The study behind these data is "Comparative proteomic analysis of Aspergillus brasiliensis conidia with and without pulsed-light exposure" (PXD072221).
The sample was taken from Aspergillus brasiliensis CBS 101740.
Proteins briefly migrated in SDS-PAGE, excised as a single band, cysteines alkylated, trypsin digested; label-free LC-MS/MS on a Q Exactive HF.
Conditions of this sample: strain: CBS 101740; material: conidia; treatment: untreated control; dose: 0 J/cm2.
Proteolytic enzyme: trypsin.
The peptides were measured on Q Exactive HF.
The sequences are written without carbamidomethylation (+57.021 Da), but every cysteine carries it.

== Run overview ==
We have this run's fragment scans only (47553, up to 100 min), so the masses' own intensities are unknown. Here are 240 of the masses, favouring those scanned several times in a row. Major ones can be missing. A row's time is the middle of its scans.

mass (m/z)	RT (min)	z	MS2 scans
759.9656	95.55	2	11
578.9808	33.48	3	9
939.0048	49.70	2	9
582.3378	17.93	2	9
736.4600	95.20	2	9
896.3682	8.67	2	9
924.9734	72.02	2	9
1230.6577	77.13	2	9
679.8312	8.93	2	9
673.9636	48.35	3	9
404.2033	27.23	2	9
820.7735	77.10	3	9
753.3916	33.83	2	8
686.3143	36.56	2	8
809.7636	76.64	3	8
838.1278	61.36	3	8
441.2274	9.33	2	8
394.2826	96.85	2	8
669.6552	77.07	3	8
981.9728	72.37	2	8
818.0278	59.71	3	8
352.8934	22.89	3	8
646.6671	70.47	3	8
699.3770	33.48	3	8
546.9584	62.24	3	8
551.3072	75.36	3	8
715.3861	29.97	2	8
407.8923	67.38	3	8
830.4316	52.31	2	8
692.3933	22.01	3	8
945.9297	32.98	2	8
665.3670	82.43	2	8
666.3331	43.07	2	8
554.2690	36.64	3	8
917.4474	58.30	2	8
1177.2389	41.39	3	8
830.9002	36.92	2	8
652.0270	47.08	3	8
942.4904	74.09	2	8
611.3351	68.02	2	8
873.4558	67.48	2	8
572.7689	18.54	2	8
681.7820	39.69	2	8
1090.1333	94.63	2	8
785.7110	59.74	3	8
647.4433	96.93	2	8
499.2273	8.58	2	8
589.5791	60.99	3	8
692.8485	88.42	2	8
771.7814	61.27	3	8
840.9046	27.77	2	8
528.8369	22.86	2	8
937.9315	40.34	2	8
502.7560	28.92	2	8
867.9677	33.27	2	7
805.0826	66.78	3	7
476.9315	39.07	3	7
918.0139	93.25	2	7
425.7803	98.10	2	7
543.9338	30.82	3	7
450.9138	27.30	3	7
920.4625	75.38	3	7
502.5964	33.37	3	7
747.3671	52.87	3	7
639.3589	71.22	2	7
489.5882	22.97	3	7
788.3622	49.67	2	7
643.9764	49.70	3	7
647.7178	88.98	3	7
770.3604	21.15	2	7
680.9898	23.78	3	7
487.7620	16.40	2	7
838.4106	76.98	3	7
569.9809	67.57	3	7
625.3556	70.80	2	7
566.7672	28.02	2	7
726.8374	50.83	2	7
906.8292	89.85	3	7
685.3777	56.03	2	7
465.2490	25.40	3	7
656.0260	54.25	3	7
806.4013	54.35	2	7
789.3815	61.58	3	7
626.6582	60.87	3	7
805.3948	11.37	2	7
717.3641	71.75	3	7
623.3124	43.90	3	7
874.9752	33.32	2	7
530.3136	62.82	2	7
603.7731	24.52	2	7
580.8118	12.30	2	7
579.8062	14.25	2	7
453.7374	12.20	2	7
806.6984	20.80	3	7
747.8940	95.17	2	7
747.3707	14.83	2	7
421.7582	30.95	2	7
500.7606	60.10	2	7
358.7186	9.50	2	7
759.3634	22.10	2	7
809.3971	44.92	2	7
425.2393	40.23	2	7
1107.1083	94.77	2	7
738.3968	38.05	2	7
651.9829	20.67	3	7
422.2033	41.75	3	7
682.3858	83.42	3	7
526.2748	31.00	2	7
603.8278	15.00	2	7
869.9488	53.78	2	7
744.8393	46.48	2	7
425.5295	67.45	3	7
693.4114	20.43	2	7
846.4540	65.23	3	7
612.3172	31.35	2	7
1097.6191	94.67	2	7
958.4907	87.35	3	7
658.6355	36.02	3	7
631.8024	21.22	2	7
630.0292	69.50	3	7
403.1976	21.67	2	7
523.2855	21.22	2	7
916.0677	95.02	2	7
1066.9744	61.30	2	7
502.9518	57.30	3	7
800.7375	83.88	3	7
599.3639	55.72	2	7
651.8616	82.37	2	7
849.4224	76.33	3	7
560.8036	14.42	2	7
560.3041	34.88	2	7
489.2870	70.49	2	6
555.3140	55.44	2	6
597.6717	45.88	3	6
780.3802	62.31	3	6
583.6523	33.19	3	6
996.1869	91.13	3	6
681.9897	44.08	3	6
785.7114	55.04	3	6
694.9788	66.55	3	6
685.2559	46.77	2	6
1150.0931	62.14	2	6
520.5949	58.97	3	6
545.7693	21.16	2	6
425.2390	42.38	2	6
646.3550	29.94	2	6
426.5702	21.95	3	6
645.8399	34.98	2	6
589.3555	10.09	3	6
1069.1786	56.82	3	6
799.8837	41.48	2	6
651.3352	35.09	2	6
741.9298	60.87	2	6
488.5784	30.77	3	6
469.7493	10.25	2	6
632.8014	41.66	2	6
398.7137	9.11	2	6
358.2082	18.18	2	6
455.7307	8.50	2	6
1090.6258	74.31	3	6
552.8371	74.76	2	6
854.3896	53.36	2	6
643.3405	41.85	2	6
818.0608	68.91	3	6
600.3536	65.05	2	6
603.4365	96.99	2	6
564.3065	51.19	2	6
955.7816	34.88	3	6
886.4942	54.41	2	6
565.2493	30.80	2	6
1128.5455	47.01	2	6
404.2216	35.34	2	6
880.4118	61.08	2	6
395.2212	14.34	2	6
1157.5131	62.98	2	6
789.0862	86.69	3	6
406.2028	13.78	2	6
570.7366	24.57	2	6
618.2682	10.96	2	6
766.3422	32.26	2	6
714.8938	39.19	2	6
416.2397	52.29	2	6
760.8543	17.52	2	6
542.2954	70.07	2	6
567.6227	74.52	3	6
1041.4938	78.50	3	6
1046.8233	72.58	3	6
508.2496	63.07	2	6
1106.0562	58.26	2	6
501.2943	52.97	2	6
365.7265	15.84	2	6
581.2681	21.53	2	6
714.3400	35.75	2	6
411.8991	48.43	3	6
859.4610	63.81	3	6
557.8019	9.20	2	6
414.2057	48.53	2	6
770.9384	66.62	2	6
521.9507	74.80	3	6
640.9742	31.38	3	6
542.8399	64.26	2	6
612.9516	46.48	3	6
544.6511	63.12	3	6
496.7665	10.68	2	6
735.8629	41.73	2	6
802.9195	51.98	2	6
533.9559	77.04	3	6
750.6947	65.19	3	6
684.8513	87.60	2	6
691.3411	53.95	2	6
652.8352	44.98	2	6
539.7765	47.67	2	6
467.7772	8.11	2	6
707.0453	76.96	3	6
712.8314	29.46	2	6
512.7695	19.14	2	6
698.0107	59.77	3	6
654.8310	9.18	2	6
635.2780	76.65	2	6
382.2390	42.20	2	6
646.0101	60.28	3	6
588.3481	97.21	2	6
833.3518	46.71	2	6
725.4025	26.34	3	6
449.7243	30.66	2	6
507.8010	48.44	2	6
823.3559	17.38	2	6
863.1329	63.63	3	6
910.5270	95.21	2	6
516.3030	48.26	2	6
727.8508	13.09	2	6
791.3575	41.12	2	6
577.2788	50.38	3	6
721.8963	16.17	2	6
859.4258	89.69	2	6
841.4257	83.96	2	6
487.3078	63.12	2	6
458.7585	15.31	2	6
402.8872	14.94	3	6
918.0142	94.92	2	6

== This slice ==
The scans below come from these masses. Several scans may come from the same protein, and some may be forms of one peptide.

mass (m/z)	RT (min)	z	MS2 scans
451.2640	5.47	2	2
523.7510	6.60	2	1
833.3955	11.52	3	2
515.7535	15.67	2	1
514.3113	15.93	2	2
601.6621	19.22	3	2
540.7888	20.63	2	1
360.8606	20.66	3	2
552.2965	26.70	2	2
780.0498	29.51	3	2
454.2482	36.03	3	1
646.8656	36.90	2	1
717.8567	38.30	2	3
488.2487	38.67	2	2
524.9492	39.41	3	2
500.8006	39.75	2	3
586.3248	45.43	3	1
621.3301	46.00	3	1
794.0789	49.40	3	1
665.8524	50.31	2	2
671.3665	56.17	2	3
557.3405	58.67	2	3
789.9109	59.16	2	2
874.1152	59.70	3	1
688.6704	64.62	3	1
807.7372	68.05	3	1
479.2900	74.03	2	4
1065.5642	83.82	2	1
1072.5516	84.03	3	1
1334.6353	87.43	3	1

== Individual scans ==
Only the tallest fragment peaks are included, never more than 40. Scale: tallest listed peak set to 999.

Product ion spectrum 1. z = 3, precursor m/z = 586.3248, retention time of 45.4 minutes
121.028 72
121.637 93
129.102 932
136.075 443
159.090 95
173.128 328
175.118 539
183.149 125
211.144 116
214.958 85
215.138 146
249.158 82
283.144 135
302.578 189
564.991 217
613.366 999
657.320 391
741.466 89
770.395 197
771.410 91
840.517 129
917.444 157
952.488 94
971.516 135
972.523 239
ID: REELEIM[Oxidation]VKPLLDR (prob. 90%)
Peak assignments:
613.366,y5
175.118,y1
657.320,b5
564.991,prec-CH4SO+++
770.395,b6
917.444,b7
840.517,y7
183.149,int PL-CO
211.144,int PL
741.466,y6

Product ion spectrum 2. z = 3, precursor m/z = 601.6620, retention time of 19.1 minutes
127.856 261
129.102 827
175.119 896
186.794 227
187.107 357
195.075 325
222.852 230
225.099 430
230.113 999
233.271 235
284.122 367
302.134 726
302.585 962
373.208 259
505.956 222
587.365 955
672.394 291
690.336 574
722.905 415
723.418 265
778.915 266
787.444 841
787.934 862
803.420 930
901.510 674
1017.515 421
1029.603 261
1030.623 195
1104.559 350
ID: TQETSNLKNTVGNLKR (prob. 90%)
Peak assignments:
230.113,b2
587.365,y5
175.119,y1
787.444,y14++
901.510,y8
722.905,y13++
672.394,y12++
778.915,y14-NH3++
1029.603,y9

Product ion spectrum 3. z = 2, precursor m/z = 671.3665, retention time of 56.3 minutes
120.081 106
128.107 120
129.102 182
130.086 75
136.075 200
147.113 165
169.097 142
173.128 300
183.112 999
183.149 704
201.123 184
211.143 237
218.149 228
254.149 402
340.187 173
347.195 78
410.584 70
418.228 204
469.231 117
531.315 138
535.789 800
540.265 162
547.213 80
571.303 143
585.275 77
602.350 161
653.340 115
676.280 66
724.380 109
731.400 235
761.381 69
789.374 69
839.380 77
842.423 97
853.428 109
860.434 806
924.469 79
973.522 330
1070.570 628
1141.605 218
ID: VTAPIEEALAEAK (prob. 99%)
Peak assignments:
183.112,b2-H2O
860.434,y8
535.789,y10++
183.149,int PI-CO
1070.570,y10
254.149,b3-H2O
973.522,y9
173.128,a2
211.143,int PI
218.149,y2
1141.605,y11
418.228,y4
201.123,b2
129.102,y1-H2O
340.187,int PIE
147.113,y1
540.265,int PIEEA
602.350,y6
571.303,y11++
169.097,int AP
531.315,y5
469.231,int PIEE
842.423,y8-H2O
347.195,y3
130.086,y1-NH3

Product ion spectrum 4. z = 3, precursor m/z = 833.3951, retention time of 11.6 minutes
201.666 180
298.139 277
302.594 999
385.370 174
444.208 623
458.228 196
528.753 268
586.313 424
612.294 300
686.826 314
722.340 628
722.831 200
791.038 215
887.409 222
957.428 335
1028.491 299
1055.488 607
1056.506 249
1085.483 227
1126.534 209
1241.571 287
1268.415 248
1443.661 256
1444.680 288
ID: KAEEKPDAEMKDAPAEGEKPAEQ (prob. 90%)
Peak assignments:
722.340,b13++
444.208,y4
1055.488,y10
586.313,b5
686.826,b12++
612.294,int PAEGEK
1241.571,y12
298.139,int PAE
1443.661,b13
1085.483,y20++
887.409,y8
1126.534,y11
458.228,b4

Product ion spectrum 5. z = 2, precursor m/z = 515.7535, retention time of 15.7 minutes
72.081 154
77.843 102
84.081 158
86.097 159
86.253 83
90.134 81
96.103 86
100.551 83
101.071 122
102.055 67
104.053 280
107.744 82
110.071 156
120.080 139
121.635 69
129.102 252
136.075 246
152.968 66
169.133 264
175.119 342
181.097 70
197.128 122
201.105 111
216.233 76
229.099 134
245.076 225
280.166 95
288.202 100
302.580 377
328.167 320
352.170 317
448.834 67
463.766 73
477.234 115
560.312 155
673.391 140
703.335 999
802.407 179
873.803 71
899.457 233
ID: MPVPENTSR (prob. 99%)
Peak assignments:
703.335,y6
175.119,y1
328.167,b3
352.170,y6++
104.053,imm. M
169.133,int PV-CO
899.457,y8
802.407,y7
72.081,imm. V
229.099,b2
197.128,int PV
477.234,y4
201.105,a2
102.055,imm. E

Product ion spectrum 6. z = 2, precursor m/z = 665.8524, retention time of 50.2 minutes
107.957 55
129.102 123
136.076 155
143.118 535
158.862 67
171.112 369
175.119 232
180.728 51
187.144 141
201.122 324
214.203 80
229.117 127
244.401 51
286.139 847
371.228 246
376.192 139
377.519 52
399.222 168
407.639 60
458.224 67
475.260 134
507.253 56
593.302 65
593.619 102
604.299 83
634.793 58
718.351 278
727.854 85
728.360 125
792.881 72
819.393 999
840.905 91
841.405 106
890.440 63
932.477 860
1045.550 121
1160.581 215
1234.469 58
ID: GIDIITNEVSNR (prob. 99%)
Peak assignments:
819.393,y7
932.477,y8
286.139,b3
143.118,a2
171.112,b2
201.122,int ID-CO
718.351,y6
371.228,a4
175.119,y1
1160.581,y10
399.222,b4
376.192,y3
475.260,y4
229.117,int ID
1045.550,y9
604.299,y5
458.224,y8-NH3++

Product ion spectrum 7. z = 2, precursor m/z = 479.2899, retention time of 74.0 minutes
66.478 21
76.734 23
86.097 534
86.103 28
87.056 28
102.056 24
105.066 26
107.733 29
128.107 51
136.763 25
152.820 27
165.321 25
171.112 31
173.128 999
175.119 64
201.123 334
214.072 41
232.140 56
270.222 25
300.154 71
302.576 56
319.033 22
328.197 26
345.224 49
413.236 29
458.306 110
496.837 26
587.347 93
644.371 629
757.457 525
ID: SIIGELLGR (prob. 99%)
Peak assignments:
173.128,a2
644.371,y6
86.097,imm. L/I
757.457,y7
201.123,b2
458.306,y4
587.347,y5
300.154,int IGE
175.119,y1
232.140,y2
345.224,y3
171.112,int IG
413.236,int IIGE
328.197,y3-NH3
102.056,imm. E

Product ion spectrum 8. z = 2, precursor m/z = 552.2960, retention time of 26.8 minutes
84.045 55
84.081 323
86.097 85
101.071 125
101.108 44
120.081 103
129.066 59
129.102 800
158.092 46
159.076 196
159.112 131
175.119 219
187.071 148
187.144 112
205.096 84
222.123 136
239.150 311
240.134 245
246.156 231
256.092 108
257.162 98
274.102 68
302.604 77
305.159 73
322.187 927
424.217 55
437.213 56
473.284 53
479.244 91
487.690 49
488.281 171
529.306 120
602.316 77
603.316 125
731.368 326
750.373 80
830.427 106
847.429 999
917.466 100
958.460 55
ID: KQPFDLEAR (prob. 99%)
Peak assignments:
847.429,y7
84.081,imm. K-NH3
239.150,b2-H2O
240.134,b2-NH3
246.156,y2
175.119,y1
488.281,y4
101.071,imm. Q
603.316,y5
120.081,imm. F
257.162,b2
479.244,y8-H2O++
86.097,imm. L/I
750.373,y6
84.045,imm. E-H2O
424.217,y7++
958.460,y8-NH3
158.092,y1-NH3
101.108,a1

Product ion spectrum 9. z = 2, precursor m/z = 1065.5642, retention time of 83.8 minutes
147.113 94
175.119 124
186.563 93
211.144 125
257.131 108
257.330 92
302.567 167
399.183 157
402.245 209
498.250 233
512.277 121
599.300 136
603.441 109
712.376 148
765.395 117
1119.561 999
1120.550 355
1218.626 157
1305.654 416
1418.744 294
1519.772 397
ID: LPVSDVTISVPAWFTDVQR (prob. 99%)
Peak assignments:
1119.561,y9
1305.654,y11
1519.772,y13
1418.744,y12
402.245,y3
1218.626,y10
712.376,b7
599.300,int PVSDVT
211.144,b2
175.119,y1
512.277,b5
765.395,y6

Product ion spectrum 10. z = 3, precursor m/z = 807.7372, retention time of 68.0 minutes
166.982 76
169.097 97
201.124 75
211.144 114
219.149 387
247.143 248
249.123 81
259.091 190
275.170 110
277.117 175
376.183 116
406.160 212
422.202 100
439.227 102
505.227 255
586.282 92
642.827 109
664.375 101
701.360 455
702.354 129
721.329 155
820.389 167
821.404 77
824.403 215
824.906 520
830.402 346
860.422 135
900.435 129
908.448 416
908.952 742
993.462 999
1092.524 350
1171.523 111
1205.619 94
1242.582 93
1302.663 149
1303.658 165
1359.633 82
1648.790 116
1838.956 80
ID: YGKDWAVAGNGPLVYEYVTYR (prob. 90%)
Peak assignments:
993.462,y7
701.360,y5
1092.524,y8
830.402,y6
820.389,b7
1303.658,y10 isotope
721.329,b6
1302.663,y10
642.827,y10-H2O++
439.227,y3
422.202,y3-NH3
1205.619,y9

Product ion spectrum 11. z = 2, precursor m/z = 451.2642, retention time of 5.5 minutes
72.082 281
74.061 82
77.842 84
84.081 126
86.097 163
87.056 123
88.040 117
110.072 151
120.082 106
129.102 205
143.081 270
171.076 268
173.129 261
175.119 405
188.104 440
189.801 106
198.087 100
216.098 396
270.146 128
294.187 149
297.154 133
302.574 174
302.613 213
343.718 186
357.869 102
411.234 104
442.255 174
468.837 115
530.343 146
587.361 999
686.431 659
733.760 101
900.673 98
ID: NTVGNLKR (prob. 98%)
Peak assignments:
587.361,y5
686.431,y6
188.104,a2
175.119,y1
216.098,b2
72.082,imm. V
343.718,y6++
442.255,prec-H2O++
86.097,imm. L/I
294.187,y5++
530.343,y4
297.154,b3-H2O
84.081,imm. K-NH3
87.056,a1
198.087,b2-H2O
74.061,imm. T

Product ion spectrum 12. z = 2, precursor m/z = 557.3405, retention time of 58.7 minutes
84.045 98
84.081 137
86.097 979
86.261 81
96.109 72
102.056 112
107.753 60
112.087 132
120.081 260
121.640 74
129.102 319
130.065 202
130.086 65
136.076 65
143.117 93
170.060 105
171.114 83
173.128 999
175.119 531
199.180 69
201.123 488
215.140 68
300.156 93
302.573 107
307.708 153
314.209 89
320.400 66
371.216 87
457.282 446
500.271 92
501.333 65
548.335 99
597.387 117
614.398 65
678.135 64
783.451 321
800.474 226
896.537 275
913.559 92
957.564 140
Against scan 7, this peptide measures about 156.10 Da heavier. Shared peaks include scan 7's b2 and y1. Shifted by that mass: scan 7's y6 to 800.474 (y7 here), y7 to 913.559 (y8 here).
ID: SIIGELLGRR (prob. 99%)
Peak assignments:
173.128,a2
86.097,imm. L/I
175.119,y1
201.123,b2
457.282,y8++
783.451,b8
896.537,y8-NH3
800.474,y7
307.708,y5++
112.087,imm. R-NH3
597.387,y5-NH3
102.056,imm. E
548.335,prec-H2O++
84.045,imm. E-H2O
300.156,int IGE
143.117,int IG-CO
913.559,y8
500.271,b5
314.209,b3
371.216,y3-NH3
171.114,int IG

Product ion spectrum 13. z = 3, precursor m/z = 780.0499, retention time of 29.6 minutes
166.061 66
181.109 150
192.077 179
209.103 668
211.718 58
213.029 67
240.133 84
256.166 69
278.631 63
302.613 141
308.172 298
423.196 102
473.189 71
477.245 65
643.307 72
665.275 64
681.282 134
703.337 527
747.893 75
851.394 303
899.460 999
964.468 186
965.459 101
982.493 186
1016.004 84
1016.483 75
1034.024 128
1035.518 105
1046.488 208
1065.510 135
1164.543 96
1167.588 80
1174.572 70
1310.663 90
Against scan 5, this peptide measures about 1307.64 Da heavier. Recurring here: scan 5's y4, y6 and y8.
ID: AHVDEEVAIAEKM[Oxidation]PVPENTSR (prob. 99%)
Peak assignments:
899.460,y8
209.103,b2
703.337,y6
851.394,b8
308.172,b3
1046.488,y9
964.468,b9
982.493,y9-CH4SO
181.109,a2
1065.510,y19++
681.282,b6
1035.518,b10
423.196,b4
1164.543,b11
1310.663,y12-CH4SO
1016.004,y18++
643.307,y11-H2O++
473.189,int VDEE
1174.572,y10
256.166,int AIA
477.245,y4

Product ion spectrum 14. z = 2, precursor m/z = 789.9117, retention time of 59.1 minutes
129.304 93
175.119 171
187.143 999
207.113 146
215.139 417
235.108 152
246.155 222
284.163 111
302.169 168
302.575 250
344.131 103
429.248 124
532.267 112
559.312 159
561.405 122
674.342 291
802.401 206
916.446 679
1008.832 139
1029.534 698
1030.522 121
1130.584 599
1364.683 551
ID: TLSFTLNQDEAIAR (prob. 99%)
Peak assignments:
187.143,a2
1029.534,y9
916.446,y8
1130.584,y10
1364.683,y12
215.139,b2
674.342,y6
246.155,y2
802.401,y7
175.119,y1
302.169,b3
559.312,y5
235.108,int SF
207.113,int SF-CO
532.267,b5-H2O
284.163,b3-H2O

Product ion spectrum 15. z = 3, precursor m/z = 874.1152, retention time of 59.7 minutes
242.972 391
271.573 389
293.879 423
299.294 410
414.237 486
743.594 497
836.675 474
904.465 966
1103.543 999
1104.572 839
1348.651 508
ID: KGDLPISTGTTSIDESLKNAWTER selected as M+1 (prob. 60%)
Peak assignments:
1103.543,y20++
904.465,y7
1104.572,y9
1348.651,y11
414.237,b4

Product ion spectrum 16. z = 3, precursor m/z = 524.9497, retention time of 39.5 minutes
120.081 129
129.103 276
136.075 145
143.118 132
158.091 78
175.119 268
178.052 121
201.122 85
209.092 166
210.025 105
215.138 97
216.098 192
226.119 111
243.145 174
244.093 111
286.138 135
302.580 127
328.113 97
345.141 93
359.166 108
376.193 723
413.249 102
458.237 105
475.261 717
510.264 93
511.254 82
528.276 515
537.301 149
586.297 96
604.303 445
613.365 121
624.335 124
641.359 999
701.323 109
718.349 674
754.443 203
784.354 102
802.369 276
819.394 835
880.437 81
Against scan 6, the neutral mass is about 242.14 Da heavier. The peaks in common include scan 6's y1, y3, y4, y5, y6 and y7. Moved by the same mass: scan 6's b2 to 413.249 (b4 here), b3 to 528.276 (b5 here), b4 to 641.359 (b6 here).
ID: NKGIDIITNEVSNR (prob. 99%)
Peak assignments:
641.359,b6
819.394,y7
376.193,y3
475.261,y4
718.349,y6
528.276,b5
604.303,y5
802.369,y7-NH3
175.119,y1
754.443,b7
216.098,int TN
243.145,b2
286.138,int GID
624.335,b6-NH3
613.365,a6
226.119,b2-NH3
244.093,int NE
701.323,y6-NH3
359.166,y3-NH3
458.237,y4-NH3
413.249,b4
215.138,int IT
586.297,y5-H2O
345.141,int TNE
510.264,b5-H2O
511.254,b5-NH3
158.091,y1-NH3

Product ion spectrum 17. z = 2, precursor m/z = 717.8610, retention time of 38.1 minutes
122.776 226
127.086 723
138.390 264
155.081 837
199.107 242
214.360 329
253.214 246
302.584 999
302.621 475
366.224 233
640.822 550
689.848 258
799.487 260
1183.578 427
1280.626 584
ID: GPPPSDVAPWQQR (prob. 60%)
Peak assignments:
155.081,b2
127.086,a2
1280.626,y11
640.822,y11++
1183.578,y10

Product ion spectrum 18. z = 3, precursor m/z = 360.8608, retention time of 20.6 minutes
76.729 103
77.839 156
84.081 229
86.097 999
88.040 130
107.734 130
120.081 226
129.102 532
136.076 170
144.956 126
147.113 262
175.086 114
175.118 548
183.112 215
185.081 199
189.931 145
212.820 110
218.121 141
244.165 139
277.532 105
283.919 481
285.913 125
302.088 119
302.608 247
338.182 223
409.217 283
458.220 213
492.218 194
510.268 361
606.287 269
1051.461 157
ID: DDKVITAYR (prob. 99%)
Peak assignments:
86.097,imm. L/I
175.118,y1
510.268,y4
409.217,y3
84.081,imm. K-NH3
338.182,y2
458.220,b4
136.076,imm. Y
88.040,a1

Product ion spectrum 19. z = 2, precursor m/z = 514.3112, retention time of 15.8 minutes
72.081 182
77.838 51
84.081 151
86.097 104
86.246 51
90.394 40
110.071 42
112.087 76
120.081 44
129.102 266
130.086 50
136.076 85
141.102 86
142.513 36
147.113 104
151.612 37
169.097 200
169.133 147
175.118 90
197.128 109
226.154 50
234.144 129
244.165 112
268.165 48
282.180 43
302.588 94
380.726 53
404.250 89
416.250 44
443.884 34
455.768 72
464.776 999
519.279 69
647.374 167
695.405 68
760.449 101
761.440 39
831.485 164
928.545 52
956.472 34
ID: VPAIKDAVSK (prob. 99%)
Peak assignments:
464.776,y9++
129.102,y1-H2O
169.097,int PA
72.081,imm. V
647.374,y6
831.485,y8
84.081,imm. K-NH3
169.133,a2
234.144,y2
197.128,b2
147.113,y1
86.097,imm. L/I
760.449,y7
404.250,y4
141.102,int PA-CO
455.768,y9-H2O++
519.279,y5
695.405,b7
928.545,y9
130.086,y1-NH3
268.165,b3
416.250,y8++
282.180,int PAI

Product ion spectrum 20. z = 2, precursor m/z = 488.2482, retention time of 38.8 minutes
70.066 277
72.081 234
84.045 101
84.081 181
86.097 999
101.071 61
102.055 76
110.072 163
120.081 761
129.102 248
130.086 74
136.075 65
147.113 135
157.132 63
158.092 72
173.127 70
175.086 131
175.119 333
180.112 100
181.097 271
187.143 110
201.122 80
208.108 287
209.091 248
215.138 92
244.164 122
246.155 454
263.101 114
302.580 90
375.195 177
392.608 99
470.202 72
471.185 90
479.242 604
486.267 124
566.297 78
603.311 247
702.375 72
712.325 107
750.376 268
Against scan 8, this peptide measures about 128.10 Da lighter. The peaks in common include scan 8's y1, y2, y5 and y6.
ID: QPFDLEAR (prob. 99%)
Peak assignments:
86.097,imm. L/I
120.081,imm. F
479.242,prec-H2O++
246.155,y2
175.119,y1
208.108,b2-H2O
70.066,imm. P
750.376,y6
209.091,b2-NH3
603.311,y5
375.195,y3
263.101,int FD
712.325,b6-H2O
84.045,imm. E-H2O
471.185,b4-NH3
102.055,imm. E
470.202,b4-H2O
158.092,y1-NH3
101.071,a1

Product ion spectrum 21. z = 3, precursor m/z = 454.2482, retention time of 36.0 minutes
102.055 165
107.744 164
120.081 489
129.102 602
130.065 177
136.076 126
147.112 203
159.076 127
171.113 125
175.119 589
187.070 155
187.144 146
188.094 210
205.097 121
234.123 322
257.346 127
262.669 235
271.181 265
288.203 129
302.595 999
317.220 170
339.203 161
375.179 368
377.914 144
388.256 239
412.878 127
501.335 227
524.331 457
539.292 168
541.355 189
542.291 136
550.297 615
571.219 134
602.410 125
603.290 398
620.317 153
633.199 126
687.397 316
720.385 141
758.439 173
ID: RAM[Oxidation]LDAGEIAGLK (prob. 99%)
Peak assignments:
129.102,y1-H2O
603.290,b5
375.179,b3
687.397,y7
388.256,y4
501.335,y5
188.094,b3++
147.112,y1
758.439,y8
317.220,y3
539.292,b5-CH4SO
102.055,imm. E

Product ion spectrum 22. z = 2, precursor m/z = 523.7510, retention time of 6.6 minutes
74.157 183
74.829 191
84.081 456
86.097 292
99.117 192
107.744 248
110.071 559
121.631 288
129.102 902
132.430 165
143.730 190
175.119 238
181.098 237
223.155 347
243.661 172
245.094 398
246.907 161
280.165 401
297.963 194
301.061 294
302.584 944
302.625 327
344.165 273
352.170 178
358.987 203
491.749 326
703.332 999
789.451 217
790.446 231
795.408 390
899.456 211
Relative to scan 5, this peptide measures about 15.99 Da heavier. The peaks in common include that scan's y1, y6, y6++ and y8. Shifted by that mass: scan 5's b2 to 245.094, b3 to 344.165.
ID: M[Oxidation]PVPENTSR (prob. 99%)
Peak assignments:
703.332,y6
280.165,b3-CH4SO
245.094,b2
491.749,prec-CH4SO++
344.165,b3
175.119,y1
181.098,b2-CH4SO
899.456,y8
352.170,y6++

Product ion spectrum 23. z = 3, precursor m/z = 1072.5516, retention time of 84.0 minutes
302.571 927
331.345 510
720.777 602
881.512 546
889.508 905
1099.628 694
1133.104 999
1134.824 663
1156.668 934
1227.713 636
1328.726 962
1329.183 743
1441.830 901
ID: SELTEYEVSLVEEHELTAGPLSLLQTATR (prob. 60%)
Peak assignments:
1133.104,y21++
1156.668,y11
889.508,y8
1441.830,y14
1099.628,y10
1227.713,y12

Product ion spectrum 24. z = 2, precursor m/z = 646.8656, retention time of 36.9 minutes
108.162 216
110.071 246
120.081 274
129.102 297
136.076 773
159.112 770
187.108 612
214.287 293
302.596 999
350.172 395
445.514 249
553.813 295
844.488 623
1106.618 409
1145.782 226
ID: SVYVAKLDEIR (prob. 90%)
Peak assignments:
136.076,imm. Y
159.112,a2
844.488,y7
187.108,b2
1106.618,y9
350.172,b3
553.813,y9++

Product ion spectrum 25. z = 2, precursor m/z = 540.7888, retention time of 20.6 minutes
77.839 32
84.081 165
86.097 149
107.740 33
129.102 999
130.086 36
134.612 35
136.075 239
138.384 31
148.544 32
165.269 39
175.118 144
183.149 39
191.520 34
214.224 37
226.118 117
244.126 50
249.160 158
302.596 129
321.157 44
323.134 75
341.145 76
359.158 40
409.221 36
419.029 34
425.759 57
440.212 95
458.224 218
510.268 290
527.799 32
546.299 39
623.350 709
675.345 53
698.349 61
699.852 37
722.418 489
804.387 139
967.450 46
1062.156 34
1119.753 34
Same neutral mass as scan 18, at another charge and at about the same time. Shared peaks include that scan's b4, y1, y3 and y4.
ID: DDKVITAYR (prob. 99%)
Peak assignments:
623.350,y5
722.418,y6
510.268,y4
136.075,imm. Y
458.224,b4
84.081,imm. K-NH3
86.097,imm. L/I
175.118,y1
440.212,b4-H2O
341.145,b3-H2O
425.759,y7++
244.126,int DK
321.157,y2-NH3
359.158,b3
409.221,y3
Probably co-isolated: LYEENGISR (2+, m/z 540.77): y5 546.299, y6 675.345, y7 804.387, y8 967.450

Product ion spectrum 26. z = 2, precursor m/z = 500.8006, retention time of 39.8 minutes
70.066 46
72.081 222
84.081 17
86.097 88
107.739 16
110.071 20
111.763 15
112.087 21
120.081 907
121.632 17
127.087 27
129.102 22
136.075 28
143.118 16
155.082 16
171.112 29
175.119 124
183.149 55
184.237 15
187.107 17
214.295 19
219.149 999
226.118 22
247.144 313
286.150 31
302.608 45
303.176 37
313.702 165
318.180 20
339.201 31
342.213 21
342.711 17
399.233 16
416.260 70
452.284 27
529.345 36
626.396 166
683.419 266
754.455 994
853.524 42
ID: FVAGPIIQR (prob. 99%)
Peak assignments:
219.149,a2
754.455,y7
120.081,imm. F
247.144,b2
683.419,y6
72.081,imm. V
626.396,y5
313.702,y5++
175.119,y1
86.097,imm. L/I
416.260,y3
70.066,imm. P
853.524,y8
303.176,y2
529.345,y4
286.150,y2-NH3
339.201,int AGPI
171.112,int VA
127.087,int GP-CO
452.284,int PIIQ
226.118,int AGP
112.087,imm. R-NH3
342.213,y6++
318.180,b3
155.082,int GP
399.233,y3-NH3
143.118,int VA-CO

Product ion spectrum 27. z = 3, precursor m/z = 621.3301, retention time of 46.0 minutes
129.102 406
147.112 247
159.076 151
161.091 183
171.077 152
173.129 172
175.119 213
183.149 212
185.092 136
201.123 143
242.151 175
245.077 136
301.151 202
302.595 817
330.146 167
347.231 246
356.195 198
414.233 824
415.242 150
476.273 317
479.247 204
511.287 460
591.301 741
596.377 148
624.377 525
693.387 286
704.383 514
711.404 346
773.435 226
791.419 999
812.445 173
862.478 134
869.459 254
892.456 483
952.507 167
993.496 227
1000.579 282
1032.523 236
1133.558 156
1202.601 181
ID: KGDLPISTGTTSIDESLK (prob. 99%)
Peak assignments:
791.419,y7
414.233,b4
591.301,y5
624.377,b6
704.383,y6
892.456,y8
511.287,b5
129.102,y1-H2O
711.404,b7
476.273,y4
693.387,b7-H2O
869.459,b9
147.112,y1
347.231,y3
1032.523,y10-H2O
993.496,y9
301.151,b3
812.445,b8
173.129,int IS-CO
952.507,b10-H2O
1133.558,y11-H2O
159.076,int TG
596.377,a6
201.123,int IS
245.077,int DE

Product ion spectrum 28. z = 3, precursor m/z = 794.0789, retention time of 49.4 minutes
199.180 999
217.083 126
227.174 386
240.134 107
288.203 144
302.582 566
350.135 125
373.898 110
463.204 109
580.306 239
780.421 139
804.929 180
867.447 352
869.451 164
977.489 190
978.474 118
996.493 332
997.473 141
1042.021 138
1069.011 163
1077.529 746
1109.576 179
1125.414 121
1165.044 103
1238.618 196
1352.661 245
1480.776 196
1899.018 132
ID: LIAETDEKKNELESSIYELR (prob. 99%)
Peak assignments:
199.180,a2
1077.529,y18++
227.174,b2
867.447,y7
996.493,y8
1352.661,y11
580.306,y4
1238.618,y10
977.489,y16++
804.929,y13++
1109.576,y9
869.451,y14++
1069.011,y18-NH3++
288.203,y2
780.421,y6
217.083,int TD
978.474,y8-H2O

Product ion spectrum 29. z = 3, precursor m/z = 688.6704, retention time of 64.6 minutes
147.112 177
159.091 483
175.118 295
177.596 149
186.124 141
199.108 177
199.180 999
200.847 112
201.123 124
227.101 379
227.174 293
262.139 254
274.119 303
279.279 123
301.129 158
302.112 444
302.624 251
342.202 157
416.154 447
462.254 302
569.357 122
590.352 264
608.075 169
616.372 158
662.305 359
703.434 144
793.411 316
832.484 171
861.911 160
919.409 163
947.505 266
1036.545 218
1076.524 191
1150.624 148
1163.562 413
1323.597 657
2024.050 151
ID: ILDWNVCSEDELKSLDK (prob. 99%)
Peak assignments:
199.180,a2
1323.597,y11
159.091,imm. W
416.154,int DWN
302.112,int DW
1163.562,y10
662.305,y11++
274.119,int DW-CO
462.254,y4
227.174,b2
947.505,y8
590.352,y5
262.139,y2
147.112,y1
832.484,y7
919.409,y15++
861.911,y14++
301.129,int WN
342.202,b3
703.434,y6
201.123,int SL

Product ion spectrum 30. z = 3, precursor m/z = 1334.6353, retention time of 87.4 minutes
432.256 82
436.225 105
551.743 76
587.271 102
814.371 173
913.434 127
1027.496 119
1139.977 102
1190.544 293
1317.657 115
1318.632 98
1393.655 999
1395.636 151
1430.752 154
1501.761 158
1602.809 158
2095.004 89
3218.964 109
ID: DFSVHDIVNYPIEFTWEQSADIPDEDTSLTVFNR selected as M+2 (prob. 60%)
Peak assignments:
1393.655,y12
1190.544,b10
814.371,b7
913.434,b8
1027.496,b9
436.225,y3
587.271,b10-NH3++

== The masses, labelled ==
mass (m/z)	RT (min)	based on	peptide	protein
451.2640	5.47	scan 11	NTVGNLKR	Uncharacterized protein (A0A1L9UPN0)
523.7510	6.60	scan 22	M[Oxidation]PVPENTSR	Pyruvate dehydrogenase E1 component subunit alpha (A0A1L9UMV6)
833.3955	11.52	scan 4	KAEEKPDAEMKDAPAEGEKPAEQ	Uncharacterized protein (A0A1L9UPN0)
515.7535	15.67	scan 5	MPVPENTSR	Pyruvate dehydrogenase E1 component subunit alpha (A0A1L9UMV6)
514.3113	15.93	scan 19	VPAIKDAVSK	Uncharacterized protein (A0A1L9UPN0)
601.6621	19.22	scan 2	TQETSNLKNTVGNLKR	Uncharacterized protein (A0A1L9UPN0)
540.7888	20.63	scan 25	DDKVITAYR	Pyruvate dehydrogenase E1 component subunit alpha (A0A1L9UMV6)
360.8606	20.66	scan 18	DDKVITAYR	Pyruvate dehydrogenase E1 component subunit alpha (A0A1L9UMV6)
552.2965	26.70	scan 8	KQPFDLEAR	Uncharacterized protein (A0A1L9UPN0)
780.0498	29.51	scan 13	AHVDEEVAIAEKM[Oxidation]PVPENTSR	Pyruvate dehydrogenase E1 component subunit alpha (A0A1L9UMV6)
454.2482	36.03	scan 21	RAM[Oxidation]LDAGEIAGLK	Uncharacterized protein (A0A1L9UPN0)
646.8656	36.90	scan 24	SVYVAKLDEIR	Uncharacterized protein (A0A1L9UPN0)
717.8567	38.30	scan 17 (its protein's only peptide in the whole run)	GPPPSDVAPWQQR (uncertain)	CCHC-type domain-containing protein (A0A1L9UWT1), if the peptide is right (rests on one peptide)
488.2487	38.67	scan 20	QPFDLEAR	Uncharacterized protein (A0A1L9UPN0)
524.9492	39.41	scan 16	NKGIDIITNEVSNR	Uncharacterized protein (A0A1L9UPN0)
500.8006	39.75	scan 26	FVAGPIIQR	Uncharacterized protein (A0A1L9UPN0)
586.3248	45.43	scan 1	REELEIM[Oxidation]VKPLLDR	Uncharacterized protein (A0A1L9UPN0)
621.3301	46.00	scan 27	KGDLPISTGTTSIDESLK	Uncharacterized protein (A0A1L9UPN0)
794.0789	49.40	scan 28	LIAETDEKKNELESSIYELR	Uncharacterized protein (A0A1L9UPN0)
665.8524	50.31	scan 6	GIDIITNEVSNR	Uncharacterized protein (A0A1L9UPN0)
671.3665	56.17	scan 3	VTAPIEEALAEAK	Uncharacterized protein (A0A1L9UPN0)
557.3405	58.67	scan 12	SIIGELLGRR	Pyruvate dehydrogenase E1 component subunit alpha (A0A1L9UMV6)
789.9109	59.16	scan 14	TLSFTLNQDEAIAR	Uncharacterized protein (A0A1L9UPN0)
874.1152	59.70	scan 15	KGDLPISTGTTSIDESLKNAWTER selected as M+1 (uncertain)	Uncharacterized protein (A0A1L9UPN0), if the peptide is right
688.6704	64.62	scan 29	ILDWNVCSEDELKSLDK	Pyruvate dehydrogenase E1 component subunit alpha (A0A1L9UMV6)
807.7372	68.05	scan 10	YGKDWAVAGNGPLVYEYVTYR	Pyruvate dehydrogenase E1 component subunit alpha (A0A1L9UMV6)
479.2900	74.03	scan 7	SIIGELLGR	Pyruvate dehydrogenase E1 component subunit alpha (A0A1L9UMV6)
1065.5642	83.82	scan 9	LPVSDVTISVPAWFTDVQR	Uncharacterized protein (A0A1L9UPN0)
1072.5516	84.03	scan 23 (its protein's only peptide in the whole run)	SELTEYEVSLVEEHELTAGPLSLLQTATR (uncertain)	Small nuclear ribonucleoprotein Sm D2 (A0A1L9V064), if the peptide is right (rests on one peptide)
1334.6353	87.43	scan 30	DFSVHDIVNYPIEFTWEQSADIPDEDTSLTVFNR selected as M+2 (uncertain)	Uncharacterized protein (A0A1L9UPN0), if the peptide is right

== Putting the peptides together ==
- Scans 1, 2, 3, 4, 6, 8, 9, 11, 14, 16, 19, 20, 21, 24, 26, 27 and 28: 17 peptides of Uncharacterized protein (ASPBRDRAFT_671211, A0A1L9UPN0). These scans cover residues 20-33, 54-69, 134-165, 301-327, 345-354, 359-372, 437-445, 537-554, 570-589, 629-648 and 690-712 of its 712 residues. Scans 15 and 30 may belong here too.
- Scans 5, 7, 10, 12, 13, 18, 22, 25 and 29: 7 peptides of Pyruvate dehydrogenase E1 component subunit alpha (ASPBRDRAFT_54744, A0A1L9UMV6). These scans cover residues 124-132, 146-155, 281-301, 337-353 and 357-377 of its 404 residues.